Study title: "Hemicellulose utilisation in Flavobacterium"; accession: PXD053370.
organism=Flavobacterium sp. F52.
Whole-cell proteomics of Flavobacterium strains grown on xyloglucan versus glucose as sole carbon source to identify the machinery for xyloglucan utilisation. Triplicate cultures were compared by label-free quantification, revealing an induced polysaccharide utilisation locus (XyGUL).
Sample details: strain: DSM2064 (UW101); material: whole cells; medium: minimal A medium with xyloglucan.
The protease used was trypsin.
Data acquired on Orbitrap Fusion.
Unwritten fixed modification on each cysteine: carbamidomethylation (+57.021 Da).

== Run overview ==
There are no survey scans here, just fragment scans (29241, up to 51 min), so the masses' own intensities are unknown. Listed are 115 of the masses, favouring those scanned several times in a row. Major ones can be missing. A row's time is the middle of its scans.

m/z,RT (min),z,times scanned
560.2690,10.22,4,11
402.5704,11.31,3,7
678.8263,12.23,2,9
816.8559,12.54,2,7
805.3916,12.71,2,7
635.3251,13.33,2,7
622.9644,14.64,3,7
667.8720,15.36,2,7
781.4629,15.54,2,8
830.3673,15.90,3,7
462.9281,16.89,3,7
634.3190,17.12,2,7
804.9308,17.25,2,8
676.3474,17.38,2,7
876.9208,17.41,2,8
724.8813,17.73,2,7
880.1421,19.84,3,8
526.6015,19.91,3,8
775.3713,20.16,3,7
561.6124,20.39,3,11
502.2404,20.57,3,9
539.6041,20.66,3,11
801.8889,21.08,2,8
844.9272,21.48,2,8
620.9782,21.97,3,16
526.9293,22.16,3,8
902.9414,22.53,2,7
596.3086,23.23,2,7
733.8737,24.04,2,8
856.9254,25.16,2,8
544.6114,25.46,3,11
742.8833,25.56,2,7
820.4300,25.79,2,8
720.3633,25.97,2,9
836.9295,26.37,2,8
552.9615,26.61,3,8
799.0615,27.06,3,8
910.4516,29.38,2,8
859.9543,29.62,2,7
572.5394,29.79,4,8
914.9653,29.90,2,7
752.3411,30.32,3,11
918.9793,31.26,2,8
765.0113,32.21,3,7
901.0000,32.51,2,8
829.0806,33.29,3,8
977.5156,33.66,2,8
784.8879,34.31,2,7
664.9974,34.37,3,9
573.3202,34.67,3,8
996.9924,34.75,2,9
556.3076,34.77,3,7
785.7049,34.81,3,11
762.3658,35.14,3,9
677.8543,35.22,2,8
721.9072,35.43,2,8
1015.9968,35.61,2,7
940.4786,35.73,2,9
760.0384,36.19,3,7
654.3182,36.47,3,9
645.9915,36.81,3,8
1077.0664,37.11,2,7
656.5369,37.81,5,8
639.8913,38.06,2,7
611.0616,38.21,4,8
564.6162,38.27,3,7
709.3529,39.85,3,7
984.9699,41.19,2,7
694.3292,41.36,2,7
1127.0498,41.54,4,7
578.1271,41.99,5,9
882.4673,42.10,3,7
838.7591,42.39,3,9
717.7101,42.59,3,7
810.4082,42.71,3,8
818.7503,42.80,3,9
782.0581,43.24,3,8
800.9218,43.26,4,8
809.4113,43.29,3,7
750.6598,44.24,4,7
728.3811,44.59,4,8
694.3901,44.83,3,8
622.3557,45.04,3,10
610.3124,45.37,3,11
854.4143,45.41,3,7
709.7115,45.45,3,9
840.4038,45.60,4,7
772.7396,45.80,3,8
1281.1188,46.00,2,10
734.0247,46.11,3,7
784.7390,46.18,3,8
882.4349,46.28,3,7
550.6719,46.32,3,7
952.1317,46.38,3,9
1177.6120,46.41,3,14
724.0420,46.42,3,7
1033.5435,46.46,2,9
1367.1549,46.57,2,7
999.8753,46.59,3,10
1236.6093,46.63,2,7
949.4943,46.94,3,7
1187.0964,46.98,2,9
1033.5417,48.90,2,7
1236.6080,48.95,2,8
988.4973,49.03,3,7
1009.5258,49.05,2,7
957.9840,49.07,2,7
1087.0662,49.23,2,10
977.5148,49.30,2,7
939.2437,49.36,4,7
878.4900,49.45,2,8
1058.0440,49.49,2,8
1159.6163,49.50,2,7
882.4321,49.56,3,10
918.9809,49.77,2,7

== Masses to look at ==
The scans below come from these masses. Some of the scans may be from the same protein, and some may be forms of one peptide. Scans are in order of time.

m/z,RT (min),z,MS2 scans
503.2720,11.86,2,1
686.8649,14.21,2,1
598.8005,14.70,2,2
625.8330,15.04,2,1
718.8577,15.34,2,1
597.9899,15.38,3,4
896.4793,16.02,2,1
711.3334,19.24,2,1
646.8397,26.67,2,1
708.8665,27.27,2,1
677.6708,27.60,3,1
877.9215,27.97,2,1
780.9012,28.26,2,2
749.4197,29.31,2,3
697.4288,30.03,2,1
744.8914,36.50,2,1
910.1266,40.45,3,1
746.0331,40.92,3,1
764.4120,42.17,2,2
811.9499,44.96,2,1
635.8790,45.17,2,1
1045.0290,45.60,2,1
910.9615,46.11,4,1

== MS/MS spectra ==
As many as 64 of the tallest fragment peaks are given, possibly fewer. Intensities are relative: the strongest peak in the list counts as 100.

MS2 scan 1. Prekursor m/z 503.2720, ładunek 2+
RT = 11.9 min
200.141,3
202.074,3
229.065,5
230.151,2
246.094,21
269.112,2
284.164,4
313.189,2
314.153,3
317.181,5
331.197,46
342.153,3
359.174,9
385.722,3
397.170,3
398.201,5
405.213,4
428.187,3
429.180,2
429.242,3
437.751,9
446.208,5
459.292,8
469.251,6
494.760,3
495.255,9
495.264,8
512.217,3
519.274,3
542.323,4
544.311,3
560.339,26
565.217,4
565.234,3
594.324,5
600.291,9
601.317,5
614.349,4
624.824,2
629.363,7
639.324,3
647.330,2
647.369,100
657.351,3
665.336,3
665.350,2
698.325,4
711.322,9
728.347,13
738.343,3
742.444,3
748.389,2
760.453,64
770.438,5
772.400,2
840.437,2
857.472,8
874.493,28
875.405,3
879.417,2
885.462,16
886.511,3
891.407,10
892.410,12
Top candidate: MNISTKPSK - 0.99
Peaks accounted for:
229.07 b2-NH3
230.15 y4 2+
246.09 b2
313.19 y3-H2O
317.18 internal STK
331.20 y3
342.15 b3-NH3
359.17 b3
429.18 b4-NH3
429.24 y8-NH3 2+
437.75 y8 2+
446.21 b4
459.29 y4
494.76 parent-NH3 2+
542.32 y5-H2O
560.34 y5
629.36 y6-H2O
647.37 y6
742.44 y7-H2O
760.45 y7
772.40 b7
857.47 y8-NH3
874.49 y8
Likely also present: IYQMHANK, 2+, precursor 502.75. Ions: b3 405.21, y4 469.25, y5 600.29, y6 728.35, y7 891.41

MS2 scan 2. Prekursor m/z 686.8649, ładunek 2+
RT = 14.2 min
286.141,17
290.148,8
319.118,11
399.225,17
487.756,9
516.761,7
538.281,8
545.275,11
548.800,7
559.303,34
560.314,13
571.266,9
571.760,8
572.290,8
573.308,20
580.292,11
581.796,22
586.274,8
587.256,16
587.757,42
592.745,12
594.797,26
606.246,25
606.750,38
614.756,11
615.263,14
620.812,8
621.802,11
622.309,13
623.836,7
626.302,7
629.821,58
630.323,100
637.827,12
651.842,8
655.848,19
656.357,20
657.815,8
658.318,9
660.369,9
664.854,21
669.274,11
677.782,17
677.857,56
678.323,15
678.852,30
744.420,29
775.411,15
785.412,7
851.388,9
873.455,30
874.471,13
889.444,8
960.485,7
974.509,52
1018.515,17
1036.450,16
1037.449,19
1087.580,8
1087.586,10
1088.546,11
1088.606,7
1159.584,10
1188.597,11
Top candidate: not identified

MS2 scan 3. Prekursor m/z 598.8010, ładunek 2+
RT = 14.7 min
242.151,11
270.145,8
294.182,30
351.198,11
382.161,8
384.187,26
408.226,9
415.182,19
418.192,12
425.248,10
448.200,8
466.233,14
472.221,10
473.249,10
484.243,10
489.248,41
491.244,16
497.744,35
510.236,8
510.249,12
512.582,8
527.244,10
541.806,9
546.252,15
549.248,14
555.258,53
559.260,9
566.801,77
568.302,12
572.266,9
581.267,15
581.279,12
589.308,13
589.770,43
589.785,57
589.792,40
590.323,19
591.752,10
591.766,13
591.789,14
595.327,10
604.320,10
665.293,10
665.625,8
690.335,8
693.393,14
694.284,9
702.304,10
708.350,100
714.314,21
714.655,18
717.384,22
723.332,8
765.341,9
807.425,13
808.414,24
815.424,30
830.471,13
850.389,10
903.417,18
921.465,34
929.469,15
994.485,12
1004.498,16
Top candidate: KM[+15.9949]NVPTTDFK - 0.99
Peaks accounted for:
294.18 y2
415.18 internal PTTD
425.25 b4-CH4SO
472.22 b4-NH3
489.25 b4
510.25 y4
566.80 parent-CH4SO 2+
568.30 b5-H2O
589.79 parent-H2O 2+
690.34 y6-H2O
708.35 y6
807.43 y7
903.42 b8
921.47 y8
1004.50 y9-CH4SO

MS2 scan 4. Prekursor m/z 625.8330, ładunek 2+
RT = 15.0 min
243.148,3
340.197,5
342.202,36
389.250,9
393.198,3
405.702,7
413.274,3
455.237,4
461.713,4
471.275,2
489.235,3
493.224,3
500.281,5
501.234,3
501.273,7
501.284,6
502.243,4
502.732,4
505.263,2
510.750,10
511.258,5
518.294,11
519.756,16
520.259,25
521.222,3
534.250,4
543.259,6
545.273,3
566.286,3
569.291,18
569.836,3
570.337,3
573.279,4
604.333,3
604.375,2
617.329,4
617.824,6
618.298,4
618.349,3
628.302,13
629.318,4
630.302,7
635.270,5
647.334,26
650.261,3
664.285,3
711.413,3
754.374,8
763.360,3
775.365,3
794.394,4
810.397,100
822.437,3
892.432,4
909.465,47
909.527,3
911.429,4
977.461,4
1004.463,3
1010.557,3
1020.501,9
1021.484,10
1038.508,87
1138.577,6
Top candidate: LVEVYEENKK - 0.99
Peaks accounted for:
342.20 b3
389.25 y3
405.70 y6 2+
455.24 y7 2+
500.28 y4-H2O
510.75 y8-H2O 2+
518.29 y4
519.76 y8 2+
521.22 internal EVYE
569.29 y9 2+
604.33 b5
629.32 y5-H2O
630.30 y5-NH3
647.33 y5
810.40 y6
892.43 y7-NH3
909.47 y7
1020.50 y8-H2O
1021.48 y8-NH3
1038.51 y8

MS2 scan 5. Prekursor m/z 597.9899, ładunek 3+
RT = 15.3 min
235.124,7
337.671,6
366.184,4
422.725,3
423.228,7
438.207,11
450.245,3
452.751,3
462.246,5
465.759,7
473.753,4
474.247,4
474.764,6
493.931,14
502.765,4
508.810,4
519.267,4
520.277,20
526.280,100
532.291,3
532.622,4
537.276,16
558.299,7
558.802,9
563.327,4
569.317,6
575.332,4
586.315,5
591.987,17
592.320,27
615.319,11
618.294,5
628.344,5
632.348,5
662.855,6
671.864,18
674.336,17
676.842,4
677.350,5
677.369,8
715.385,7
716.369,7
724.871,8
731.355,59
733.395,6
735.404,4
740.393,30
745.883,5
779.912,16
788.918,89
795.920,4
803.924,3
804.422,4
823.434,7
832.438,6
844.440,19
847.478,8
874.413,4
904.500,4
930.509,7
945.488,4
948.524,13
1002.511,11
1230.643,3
Top candidate: IEGTTSLDGKLNLKM[+15.9949]R - 0.90
Source protein: AsmA protein (SAMN02927916_0382, A0ABY0L7J3, Flavobacterium anhuiense)
Peaks accounted for:
450.25 y3
558.30 b11 2+
558.80 b11 2+ isotope
563.33 y4
591.99 parent-H2O 3+
592.32 parent-NH3 3+
615.32 b12 2+
662.86 b13-H2O 2+
671.86 b13 2+
677.37 y5
874.41 b9
1002.51 b10

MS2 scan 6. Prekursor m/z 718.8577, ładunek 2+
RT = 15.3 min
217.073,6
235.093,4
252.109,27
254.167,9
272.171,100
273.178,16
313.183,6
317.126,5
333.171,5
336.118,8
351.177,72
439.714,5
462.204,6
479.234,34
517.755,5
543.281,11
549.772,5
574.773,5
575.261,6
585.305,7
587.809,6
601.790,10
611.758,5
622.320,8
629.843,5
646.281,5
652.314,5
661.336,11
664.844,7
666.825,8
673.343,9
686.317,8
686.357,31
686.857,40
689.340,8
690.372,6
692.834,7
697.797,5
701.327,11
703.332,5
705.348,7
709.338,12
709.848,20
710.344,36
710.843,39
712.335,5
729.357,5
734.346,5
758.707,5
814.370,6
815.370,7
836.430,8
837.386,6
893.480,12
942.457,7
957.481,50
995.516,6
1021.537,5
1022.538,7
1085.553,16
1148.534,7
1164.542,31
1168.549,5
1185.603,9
Top candidate: no reliable match

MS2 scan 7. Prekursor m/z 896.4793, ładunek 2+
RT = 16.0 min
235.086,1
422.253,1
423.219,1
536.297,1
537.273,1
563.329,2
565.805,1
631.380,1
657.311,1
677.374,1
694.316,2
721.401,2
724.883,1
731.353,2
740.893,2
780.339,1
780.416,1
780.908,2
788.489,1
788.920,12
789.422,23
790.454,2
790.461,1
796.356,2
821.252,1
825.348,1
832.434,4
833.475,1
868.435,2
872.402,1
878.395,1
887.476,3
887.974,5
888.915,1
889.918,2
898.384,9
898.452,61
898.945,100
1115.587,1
Top candidate: IEGTTSLDGKLNLKM[+15.9949]R - 0.60
Source protein: AsmA protein (SAMN02927916_0382, A0ABY0L7J3, Flavobacterium anhuiense), if the peptide is right
Peaks accounted for:
563.33 y4
677.37 y5
790.46 y6
887.48 parent-H2O 2+
887.97 parent-NH3 2+
1115.59 b11

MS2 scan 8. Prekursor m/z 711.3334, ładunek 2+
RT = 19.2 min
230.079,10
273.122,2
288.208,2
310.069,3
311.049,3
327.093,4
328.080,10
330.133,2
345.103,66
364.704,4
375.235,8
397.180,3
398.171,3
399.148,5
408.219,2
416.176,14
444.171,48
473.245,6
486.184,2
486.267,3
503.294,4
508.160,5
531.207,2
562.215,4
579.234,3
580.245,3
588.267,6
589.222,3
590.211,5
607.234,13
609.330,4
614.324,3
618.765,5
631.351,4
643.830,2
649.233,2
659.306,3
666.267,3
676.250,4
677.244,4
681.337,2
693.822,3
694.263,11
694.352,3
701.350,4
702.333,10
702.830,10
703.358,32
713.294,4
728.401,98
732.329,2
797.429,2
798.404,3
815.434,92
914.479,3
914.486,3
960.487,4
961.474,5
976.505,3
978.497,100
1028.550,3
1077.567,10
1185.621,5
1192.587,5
Top candidate: NDDVYSPQQSIR - 0.99
Peaks accounted for:
230.08 b2
327.09 b3-H2O
328.08 b3-NH3
345.10 b3
364.70 y6 2+
375.24 y3
408.22 y7 2+
416.18 a4
444.17 b4
486.27 y4-NH3
503.29 y4
589.22 b5-H2O
590.21 b5-NH3
607.23 b5
614.32 y5-NH3
631.35 y5
666.27 a6
676.25 b6-H2O
677.24 b6-NH3
694.26 b6
702.33 parent-H2O 2+
702.83 parent-NH3 2+
728.40 y6
797.43 y7-H2O
798.40 y7-NH3
815.43 y7
960.49 y8-H2O
961.47 y8-NH3
978.50 y8
1077.57 y9
1192.59 y10

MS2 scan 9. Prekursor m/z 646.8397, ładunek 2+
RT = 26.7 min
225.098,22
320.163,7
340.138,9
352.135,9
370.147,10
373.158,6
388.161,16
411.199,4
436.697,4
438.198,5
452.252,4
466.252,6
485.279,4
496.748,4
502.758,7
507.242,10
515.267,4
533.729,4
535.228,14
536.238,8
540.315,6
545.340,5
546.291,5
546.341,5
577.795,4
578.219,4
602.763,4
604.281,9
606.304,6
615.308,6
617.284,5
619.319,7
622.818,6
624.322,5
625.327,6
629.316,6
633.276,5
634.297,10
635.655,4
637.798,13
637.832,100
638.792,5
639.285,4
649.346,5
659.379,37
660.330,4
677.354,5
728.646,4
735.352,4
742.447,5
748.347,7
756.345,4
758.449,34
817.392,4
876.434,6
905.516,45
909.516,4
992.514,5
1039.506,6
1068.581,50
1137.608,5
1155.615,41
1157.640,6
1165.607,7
Top candidate: HSYFVNSGILR - 0.99
Source protein: cAMP-binding domain of CRP or a regulatory subunit of cAMP-dependent protein kinases (SAMN02927916_4437, A0ABY0M3H8, Flavobacterium anhuiense)
Peaks accounted for:
225.10 b2
370.15 b3-H2O
388.16 b3
535.23 b4
545.34 y5
606.30 a5
634.30 b5
637.83 parent-H2O 2+
659.38 y6
748.35 b6
758.45 y7
905.52 y8
1068.58 y9
1137.61 y10-H2O
1155.62 y10

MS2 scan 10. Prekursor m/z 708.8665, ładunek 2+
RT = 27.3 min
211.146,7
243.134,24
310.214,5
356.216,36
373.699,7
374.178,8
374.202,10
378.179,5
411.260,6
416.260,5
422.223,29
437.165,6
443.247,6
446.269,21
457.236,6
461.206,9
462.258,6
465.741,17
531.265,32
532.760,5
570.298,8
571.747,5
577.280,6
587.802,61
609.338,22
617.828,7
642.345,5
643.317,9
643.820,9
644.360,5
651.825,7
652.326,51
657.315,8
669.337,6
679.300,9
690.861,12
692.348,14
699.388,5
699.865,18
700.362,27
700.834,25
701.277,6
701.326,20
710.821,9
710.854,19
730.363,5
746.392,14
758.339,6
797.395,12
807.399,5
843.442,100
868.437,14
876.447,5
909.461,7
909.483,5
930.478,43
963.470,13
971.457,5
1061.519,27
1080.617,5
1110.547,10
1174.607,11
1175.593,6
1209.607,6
Top candidate: IEIMSPHYSALR - 0.99
Source protein: Mechanosensitive ion channel (SAMN02927916_1491, A0ABY0LII9, Flavobacterium anhuiense)
Peaks accounted for:
243.13 b2
356.22 b3
373.70 y6 2+
422.22 y7 2+
446.27 y4
457.24 y8-NH3 2+
461.21 internal EIMS
465.74 y8 2+
531.27 y9 2+
587.80 y10 2+
609.34 y5
643.32 y11-H2O 2+
643.82 y11-NH3 2+
652.33 y11 2+
669.34 internal PHYSAL
699.87 parent-H2O 2+
700.36 parent-NH3 2+
746.39 y6
843.44 y7
930.48 y8
971.46 b8
1061.52 y9
1174.61 y10

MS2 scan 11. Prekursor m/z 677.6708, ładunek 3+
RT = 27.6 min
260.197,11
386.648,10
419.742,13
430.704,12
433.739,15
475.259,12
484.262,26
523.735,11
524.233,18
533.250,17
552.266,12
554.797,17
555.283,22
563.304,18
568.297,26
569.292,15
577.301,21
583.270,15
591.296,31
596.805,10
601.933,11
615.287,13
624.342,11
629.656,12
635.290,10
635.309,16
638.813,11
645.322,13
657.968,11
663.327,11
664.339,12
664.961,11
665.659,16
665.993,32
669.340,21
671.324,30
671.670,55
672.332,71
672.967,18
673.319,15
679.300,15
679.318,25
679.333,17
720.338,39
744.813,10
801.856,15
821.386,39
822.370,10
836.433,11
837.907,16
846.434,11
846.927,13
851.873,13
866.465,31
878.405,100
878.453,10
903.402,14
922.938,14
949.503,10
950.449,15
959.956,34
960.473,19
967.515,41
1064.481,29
Top candidate: LGNKPNLETWGTESEDLK - 0.90
Peaks accounted for:
260.20 y2
430.70 y8-H2O 2+
433.74 b8 2+
475.26 b9-H2O 2+
484.26 b9 2+
524.23 y9-NH3 2+
568.30 b10-H2O 2+
577.30 b10 2+
583.27 y10 2+
591.30 y5
596.81 b11-H2O 2+
624.34 b6
671.67 parent-H2O 3+
720.34 y6
821.39 y7
866.47 b8
878.41 y8
949.50 b9-H2O
950.45 y17-H2O 2+
967.52 b9
1064.48 y9

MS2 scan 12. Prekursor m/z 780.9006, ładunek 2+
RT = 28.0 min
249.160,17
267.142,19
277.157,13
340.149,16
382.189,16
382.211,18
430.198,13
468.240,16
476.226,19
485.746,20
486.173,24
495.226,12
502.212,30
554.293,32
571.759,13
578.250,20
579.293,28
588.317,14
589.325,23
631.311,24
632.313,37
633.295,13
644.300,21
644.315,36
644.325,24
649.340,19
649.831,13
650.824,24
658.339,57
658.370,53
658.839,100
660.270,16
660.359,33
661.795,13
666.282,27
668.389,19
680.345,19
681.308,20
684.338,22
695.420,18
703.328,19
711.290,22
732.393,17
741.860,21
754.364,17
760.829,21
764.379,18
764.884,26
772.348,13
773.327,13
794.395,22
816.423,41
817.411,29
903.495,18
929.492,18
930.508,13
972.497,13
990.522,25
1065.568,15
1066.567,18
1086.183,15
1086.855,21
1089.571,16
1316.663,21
Top candidate: MLHNASDWFAIKK - 0.90
Peaks accounted for:
382.19 b3
578.25 b10-H2O 2+
649.83 y11-H2O 2+
658.84 y11 2+
1065.57 y9
1066.57 y9 isotope
1316.66 y11

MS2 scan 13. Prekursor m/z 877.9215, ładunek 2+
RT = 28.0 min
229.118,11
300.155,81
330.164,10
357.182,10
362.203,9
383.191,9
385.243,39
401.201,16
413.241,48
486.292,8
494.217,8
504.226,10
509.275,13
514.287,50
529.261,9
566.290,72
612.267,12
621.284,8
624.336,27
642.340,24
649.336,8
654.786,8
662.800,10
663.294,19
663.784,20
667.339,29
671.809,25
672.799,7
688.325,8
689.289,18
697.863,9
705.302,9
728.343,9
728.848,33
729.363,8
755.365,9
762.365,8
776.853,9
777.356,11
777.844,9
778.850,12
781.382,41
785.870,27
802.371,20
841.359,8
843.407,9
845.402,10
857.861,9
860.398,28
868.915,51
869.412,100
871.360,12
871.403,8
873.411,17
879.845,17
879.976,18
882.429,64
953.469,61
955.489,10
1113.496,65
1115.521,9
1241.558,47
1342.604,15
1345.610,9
Top candidate: ALDITQCATNTGFNTK - 0.99
Peaks accounted for:
229.12 internal LD
300.16 b3
330.16 internal DIT
362.20 y3
385.24 a4
413.24 b4
486.29 a5
509.28 y4
514.29 b5
566.29 y5
621.28 y11 2+
624.34 b6-H2O
642.34 b6
649.34 y6-H2O
662.80 y12-H2O 2+
663.29 y12-NH3 2+
667.34 y6
671.81 y12 2+
728.34 y13 2+
776.85 y14-H2O 2+
777.36 y14-NH3 2+
781.38 y7
785.87 y14 2+
802.37 b7
868.92 parent-H2O 2+
869.41 parent-NH3 2+
873.41 b8
882.43 y8
953.47 y9
1113.50 y10
1241.56 y11
1342.60 y12

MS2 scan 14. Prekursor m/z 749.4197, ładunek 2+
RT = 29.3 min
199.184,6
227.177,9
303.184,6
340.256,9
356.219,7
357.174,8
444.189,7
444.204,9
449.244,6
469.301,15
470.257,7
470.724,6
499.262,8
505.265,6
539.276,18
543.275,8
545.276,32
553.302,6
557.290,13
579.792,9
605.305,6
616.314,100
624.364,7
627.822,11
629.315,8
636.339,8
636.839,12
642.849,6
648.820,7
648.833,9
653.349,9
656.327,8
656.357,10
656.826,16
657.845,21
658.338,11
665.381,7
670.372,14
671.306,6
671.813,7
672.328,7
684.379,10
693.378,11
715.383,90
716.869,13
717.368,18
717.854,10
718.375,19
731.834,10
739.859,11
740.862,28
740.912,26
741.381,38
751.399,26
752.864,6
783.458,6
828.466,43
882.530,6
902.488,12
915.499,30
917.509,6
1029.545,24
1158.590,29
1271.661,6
Top candidate: ILIENSLVANQQR - 0.99
Source protein: cAMP-binding domain of CRP or a regulatory subunit of cAMP-dependent protein kinases (SAMN02927916_4437, A0ABY0M3H8, Flavobacterium anhuiense)
Peaks accounted for:
199.18 a2
227.18 b2
340.26 b3
356.22 internal LIE
357.17 internal IEN
444.20 internal IENS
449.24 y8-H2O 2+
469.30 b4
470.26 internal LIEN
545.28 y4
579.79 y10 2+
616.31 y5
627.82 y11-NH3 2+
636.34 y11 2+
636.84 y11 2+ isotope
653.35 b6-NH3
670.37 b6
684.38 y12-NH3 2+
715.38 y6
740.91 parent-NH3 2+
783.46 b7
828.47 y7
882.53 b8
915.50 y8
1029.55 y9
1158.59 y10
1271.66 y11

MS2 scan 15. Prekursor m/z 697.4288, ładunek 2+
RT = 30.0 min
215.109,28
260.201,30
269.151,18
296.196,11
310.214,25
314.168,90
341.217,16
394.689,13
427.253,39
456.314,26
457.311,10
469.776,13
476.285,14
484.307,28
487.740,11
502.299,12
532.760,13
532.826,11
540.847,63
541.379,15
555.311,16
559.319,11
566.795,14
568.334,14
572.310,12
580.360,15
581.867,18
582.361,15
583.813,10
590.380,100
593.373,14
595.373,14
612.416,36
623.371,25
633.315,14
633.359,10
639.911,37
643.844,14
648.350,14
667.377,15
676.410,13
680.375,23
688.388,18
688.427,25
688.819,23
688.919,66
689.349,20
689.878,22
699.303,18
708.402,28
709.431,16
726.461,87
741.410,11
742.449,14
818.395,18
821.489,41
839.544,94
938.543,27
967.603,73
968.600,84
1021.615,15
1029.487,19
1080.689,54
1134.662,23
Top candidate: DVVLQLNRPVIK - 0.99
Peaks accounted for:
260.20 y2
310.21 internal PVI
314.17 b3
341.22 internal VLQ
427.25 b4
456.31 y4
469.78 b8 2+
484.31 y8 2+
540.85 y9 2+
555.31 b5
559.32 b10-NH3 2+
581.87 y10-NH3 2+
590.38 y10 2+
612.42 y5
639.91 y11 2+
688.43 parent-H2O 2+
688.92 parent-NH3 2+
709.43 y6-NH3
726.46 y6
839.54 y7
938.54 b8
967.60 y8
968.60 y8 isotope
1080.69 y9
1134.66 b10

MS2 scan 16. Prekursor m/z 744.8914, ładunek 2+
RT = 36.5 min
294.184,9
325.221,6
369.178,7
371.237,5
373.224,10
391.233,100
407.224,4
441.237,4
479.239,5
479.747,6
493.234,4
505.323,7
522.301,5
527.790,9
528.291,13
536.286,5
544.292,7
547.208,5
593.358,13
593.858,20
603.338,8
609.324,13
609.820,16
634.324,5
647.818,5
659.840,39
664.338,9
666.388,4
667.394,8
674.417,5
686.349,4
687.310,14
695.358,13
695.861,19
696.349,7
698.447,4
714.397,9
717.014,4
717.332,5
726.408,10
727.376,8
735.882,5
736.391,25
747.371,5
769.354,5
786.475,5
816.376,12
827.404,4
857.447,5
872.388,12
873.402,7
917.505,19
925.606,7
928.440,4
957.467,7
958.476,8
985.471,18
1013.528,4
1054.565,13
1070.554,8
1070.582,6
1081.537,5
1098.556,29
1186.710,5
Top candidate: VATYHDQGLIPFK - 0.99
Source protein: 4-hydroxythreonine-4-phosphate dehydrogenase PdxA (BWK62_05850, A0A246GBM7, Flavobacterium columnare)
Peaks accounted for:
294.18 y2
373.22 y3-H2O
391.23 y3
493.23 b9 2+
527.79 y9 2+
609.32 y10 2+
609.82 y10 2+ isotope
659.84 y11 2+
674.42 y6
686.35 y12-H2O 2+
687.31 b6
695.36 y12 2+
695.86 y12 2+ isotope
735.88 parent-H2O 2+
736.39 parent-NH3 2+
872.39 b8
917.51 y8
985.47 b9
1054.57 y9
1070.55 a10
1081.54 b10-NH3
1098.56 b10

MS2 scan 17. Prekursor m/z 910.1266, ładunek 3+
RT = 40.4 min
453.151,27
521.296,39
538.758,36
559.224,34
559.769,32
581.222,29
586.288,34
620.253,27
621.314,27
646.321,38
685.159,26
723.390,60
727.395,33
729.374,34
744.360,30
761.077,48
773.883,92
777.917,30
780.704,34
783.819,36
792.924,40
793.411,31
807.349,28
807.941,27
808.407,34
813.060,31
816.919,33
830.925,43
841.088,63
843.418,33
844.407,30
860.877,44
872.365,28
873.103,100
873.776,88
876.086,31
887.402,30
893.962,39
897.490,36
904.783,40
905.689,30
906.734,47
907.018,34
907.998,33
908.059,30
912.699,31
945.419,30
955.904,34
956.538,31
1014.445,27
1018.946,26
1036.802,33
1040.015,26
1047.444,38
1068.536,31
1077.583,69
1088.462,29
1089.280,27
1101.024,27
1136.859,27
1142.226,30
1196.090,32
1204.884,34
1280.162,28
Top candidate: unidentified

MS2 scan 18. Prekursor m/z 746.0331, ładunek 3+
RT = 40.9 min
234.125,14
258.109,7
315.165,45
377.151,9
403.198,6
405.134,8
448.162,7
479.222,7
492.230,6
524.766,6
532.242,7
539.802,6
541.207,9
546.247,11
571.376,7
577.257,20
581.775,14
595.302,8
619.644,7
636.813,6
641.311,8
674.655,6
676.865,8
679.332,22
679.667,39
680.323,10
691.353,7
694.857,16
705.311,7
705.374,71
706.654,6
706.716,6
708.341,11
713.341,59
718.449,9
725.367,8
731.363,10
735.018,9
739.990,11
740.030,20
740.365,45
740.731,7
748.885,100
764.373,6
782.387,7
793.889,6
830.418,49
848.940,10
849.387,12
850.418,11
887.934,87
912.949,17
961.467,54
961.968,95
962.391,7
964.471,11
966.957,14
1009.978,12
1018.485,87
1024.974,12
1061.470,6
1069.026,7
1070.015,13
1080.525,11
Top candidate: SLNFDYSGPIDGHDFPTLIK - 0.90
Peaks accounted for:
315.17 b3
571.38 y5
577.26 b5
641.31 y17 3+
676.87 y12 2+
679.33 y18 3+
679.67 y18 3+ isotope
705.37 y13 2+
718.45 y6
740.03 parent-H2O 3+
740.37 parent-NH3 3+
748.89 y14 2+
830.42 y15 2+
887.93 y16 2+
961.47 y17 2+
961.97 y17 2+ isotope
1009.98 y18-NH3 2+
1018.49 y18 2+

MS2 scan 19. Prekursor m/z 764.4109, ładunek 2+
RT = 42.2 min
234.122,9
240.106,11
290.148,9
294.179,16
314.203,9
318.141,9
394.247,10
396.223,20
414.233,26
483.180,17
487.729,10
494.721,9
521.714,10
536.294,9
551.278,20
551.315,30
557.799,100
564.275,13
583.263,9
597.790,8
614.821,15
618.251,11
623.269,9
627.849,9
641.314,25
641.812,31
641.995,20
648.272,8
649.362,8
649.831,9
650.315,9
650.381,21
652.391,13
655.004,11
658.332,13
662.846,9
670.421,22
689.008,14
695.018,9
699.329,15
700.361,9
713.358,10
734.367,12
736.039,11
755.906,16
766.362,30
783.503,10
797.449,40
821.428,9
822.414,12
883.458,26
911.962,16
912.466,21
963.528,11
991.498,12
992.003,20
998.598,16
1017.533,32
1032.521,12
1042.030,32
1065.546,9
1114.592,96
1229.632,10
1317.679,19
Top candidate: LVSNPGYFVSAVFK - 0.99
Source protein: Uncharacterized protein (NU08_2523, A0A444VYH2, Flavobacterium anhuiense)
Peaks accounted for:
294.18 y2
318.14 internal PGY
396.22 b4-H2O
414.23 b4
551.28 b6-NH3
551.32 y5
557.80 y10 2+
564.28 internal PGYFV
614.82 y11 2+
650.38 y6
658.33 y12 2+
713.36 b7-H2O
797.45 y7
1017.53 y9
1114.59 y10

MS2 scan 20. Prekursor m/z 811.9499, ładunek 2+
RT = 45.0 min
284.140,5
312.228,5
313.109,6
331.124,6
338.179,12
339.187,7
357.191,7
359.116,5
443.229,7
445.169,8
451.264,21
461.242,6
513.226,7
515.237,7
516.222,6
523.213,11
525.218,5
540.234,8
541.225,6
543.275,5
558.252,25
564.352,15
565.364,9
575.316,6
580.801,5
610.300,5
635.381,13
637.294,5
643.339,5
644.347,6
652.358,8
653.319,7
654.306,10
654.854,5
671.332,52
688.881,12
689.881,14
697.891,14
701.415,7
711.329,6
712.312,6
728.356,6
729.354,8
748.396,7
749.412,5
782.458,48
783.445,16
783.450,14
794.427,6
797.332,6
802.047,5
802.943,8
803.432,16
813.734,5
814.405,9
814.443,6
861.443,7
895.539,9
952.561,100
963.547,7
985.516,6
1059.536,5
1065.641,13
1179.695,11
Top candidate: IDQSNLGLFAILYR - 0.99
Source protein: Uncharacterized protein (NU08_2523, A0A444VYH2, Flavobacterium anhuiense)
Peaks accounted for:
331.12 internal DQS
338.18 y2
445.17 internal DQSN
451.26 y3
540.23 b5-H2O
541.23 b5-NH3
558.25 b5
564.35 y4
635.38 y5
643.34 a6
653.32 b6-H2O
654.31 b6-NH3
671.33 b6
688.88 y12-H2O 2+
697.89 y12 2+
711.33 b7-NH3
728.36 b7
782.46 y6
802.94 parent-H2O 2+
803.43 parent-NH3 2+
895.54 y7
952.56 y8
1059.54 b10
1065.64 y9
1179.70 y10

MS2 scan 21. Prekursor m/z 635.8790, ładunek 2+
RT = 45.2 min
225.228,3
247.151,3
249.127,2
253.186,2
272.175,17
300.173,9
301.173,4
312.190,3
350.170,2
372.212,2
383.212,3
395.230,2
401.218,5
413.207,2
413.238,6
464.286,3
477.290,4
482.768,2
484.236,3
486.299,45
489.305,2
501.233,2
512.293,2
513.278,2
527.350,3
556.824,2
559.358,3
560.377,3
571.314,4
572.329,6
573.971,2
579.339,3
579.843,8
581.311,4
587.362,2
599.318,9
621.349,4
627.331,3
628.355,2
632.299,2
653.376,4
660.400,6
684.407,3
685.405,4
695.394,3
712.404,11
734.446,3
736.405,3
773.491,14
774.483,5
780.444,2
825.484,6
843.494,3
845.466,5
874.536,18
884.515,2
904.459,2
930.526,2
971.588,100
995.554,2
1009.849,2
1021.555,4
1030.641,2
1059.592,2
Top candidate: IWPTLTWILK - 0.99
Source protein: Uncharacterized protein (NU08_2523, A0A444VYH2, Flavobacterium anhuiense)
Peaks accounted for:
272.18 a2
300.17 b2
312.19 internal PTL
401.22 internal LTW
413.24 internal PTLT
477.29 y8-H2O 2+
486.30 y8 2+
559.36 y4
579.34 y9 2+
599.32 internal PTLTW
660.40 y5
684.41 a6
712.40 b6
773.49 y6
874.54 y7
971.59 y8

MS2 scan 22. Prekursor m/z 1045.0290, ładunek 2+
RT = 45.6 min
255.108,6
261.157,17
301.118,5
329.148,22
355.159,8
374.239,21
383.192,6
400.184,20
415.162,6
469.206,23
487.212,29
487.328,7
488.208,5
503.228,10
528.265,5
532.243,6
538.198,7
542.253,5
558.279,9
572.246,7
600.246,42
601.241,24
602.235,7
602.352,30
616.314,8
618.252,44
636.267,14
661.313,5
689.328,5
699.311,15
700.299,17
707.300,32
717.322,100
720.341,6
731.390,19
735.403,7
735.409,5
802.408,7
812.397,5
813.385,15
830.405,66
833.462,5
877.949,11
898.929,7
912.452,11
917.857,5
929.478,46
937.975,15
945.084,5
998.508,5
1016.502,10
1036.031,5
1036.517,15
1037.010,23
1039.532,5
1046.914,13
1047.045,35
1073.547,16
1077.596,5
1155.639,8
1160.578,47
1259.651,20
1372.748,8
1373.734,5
Top candidate: DVNASMVLVSDNIEDLLNK - 0.99
Peaks accounted for:
261.16 y2
329.15 b3
374.24 y3
400.18 b4
469.21 b5-H2O
487.21 b5
487.33 y4
528.27 y9-H2O 2+
600.25 b6-H2O
601.24 b6-NH3
602.35 y5
618.25 b6
689.33 a7
699.31 b7-H2O
700.30 b7-NH3
717.32 b7
731.39 y6
802.41 a8
812.40 b8-H2O
813.39 b8-NH3
830.41 b8
912.45 b9-NH3
929.48 b9
937.98 y17 2+
998.51 b10-H2O
1016.50 b10
1036.03 parent-H2O 2+
1036.52 parent-NH3 2+
1037.01 parent-NH3 2+ isotope
1073.55 y9
1160.58 y10
1259.65 y11
1372.75 y12

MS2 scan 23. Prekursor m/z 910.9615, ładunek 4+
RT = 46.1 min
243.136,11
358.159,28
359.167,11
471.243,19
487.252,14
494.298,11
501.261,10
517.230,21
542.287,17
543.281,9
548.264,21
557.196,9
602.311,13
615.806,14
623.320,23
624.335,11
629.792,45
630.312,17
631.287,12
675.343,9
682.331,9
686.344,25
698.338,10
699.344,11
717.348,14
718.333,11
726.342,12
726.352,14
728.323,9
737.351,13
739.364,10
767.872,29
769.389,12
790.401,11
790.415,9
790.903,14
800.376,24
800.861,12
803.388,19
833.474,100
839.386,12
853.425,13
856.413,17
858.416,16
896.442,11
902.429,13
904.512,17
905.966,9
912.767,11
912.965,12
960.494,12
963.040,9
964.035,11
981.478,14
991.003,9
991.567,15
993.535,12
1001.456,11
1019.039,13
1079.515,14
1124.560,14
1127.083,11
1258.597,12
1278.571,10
Top candidate: LEVPNADLENYIYAVSALSQTQTESAPIEFSIK - 0.90
Peaks accounted for:
243.14 b2
358.16 internal DLE
487.25 internal PIEF
494.30 y4
602.31 y11-H2O 2+
624.34 b6
675.34 y12 2+
739.36 b7
833.47 y7
904.51 y8
960.49 y18-NH3 2+
981.48 b9
1127.08 y21-NH3 2+
1258.60 b11

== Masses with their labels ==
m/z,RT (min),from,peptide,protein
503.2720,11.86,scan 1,MNISTKPSK,-
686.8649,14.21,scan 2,no label,-
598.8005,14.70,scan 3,KM[+15.9949]NVPTTDFK,-
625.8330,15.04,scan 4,LVEVYEENKK,-
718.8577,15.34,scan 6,no label,-
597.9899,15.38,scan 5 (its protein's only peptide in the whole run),IEGTTSLDGKLNLKM[+15.9949]R,AsmA protein (A0ABY0L7J3) (rests on one peptide)
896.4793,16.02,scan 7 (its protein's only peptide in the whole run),IEGTTSLDGKLNLKM[+15.9949]R (uncertain),"AsmA protein (A0ABY0L7J3), if the peptide is right (rests on one peptide)"
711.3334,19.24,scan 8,NDDVYSPQQSIR,-
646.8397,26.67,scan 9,HSYFVNSGILR,cAMP-binding domain of CRP or a regulatory subunit of cAMP-dependent protein kinases (A0ABY0M3H8)
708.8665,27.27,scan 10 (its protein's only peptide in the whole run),IEIMSPHYSALR,Mechanosensitive ion channel (A0ABY0LII9) (rests on one peptide)
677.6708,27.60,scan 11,LGNKPNLETWGTESEDLK,-
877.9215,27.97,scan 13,ALDITQCATNTGFNTK,-
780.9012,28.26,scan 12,MLHNASDWFAIKK,-
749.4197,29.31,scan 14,ILIENSLVANQQR,cAMP-binding domain of CRP or a regulatory subunit of cAMP-dependent protein kinases (A0ABY0M3H8)
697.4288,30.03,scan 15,DVVLQLNRPVIK,-
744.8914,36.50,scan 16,VATYHDQGLIPFK,4-hydroxythreonine-4-phosphate dehydrogenase PdxA (A0A246GBM7)
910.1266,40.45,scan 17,no label,-
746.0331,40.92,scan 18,SLNFDYSGPIDGHDFPTLIK,-
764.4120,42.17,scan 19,LVSNPGYFVSAVFK,Uncharacterized protein (A0A444VYH2)
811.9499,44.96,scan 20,IDQSNLGLFAILYR,Uncharacterized protein (A0A444VYH2)
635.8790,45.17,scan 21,IWPTLTWILK,Uncharacterized protein (A0A444VYH2)
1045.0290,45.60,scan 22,DVNASMVLVSDNIEDLLNK,-
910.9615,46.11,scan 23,LEVPNADLENYIYAVSALSQTQTESAPIEFSIK,-

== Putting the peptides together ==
- Scans 9 and 14: 2 peptides of cAMP-binding domain of CRP or a regulatory subunit of cAMP-dependent protein kinases (SAMN02927916_4437, A0ABY0M3H8, Flavobacterium anhuiense). These scans cover residues 46-56 and 126-138 of its 191 residues.
- Scans 19, 20 and 21: 3 peptides of Uncharacterized protein (NU08_2523, A0A444VYH2, Flavobacterium anhuiense). These scans cover residues 23-36, 156-165 and 218-231 of its 261 residues.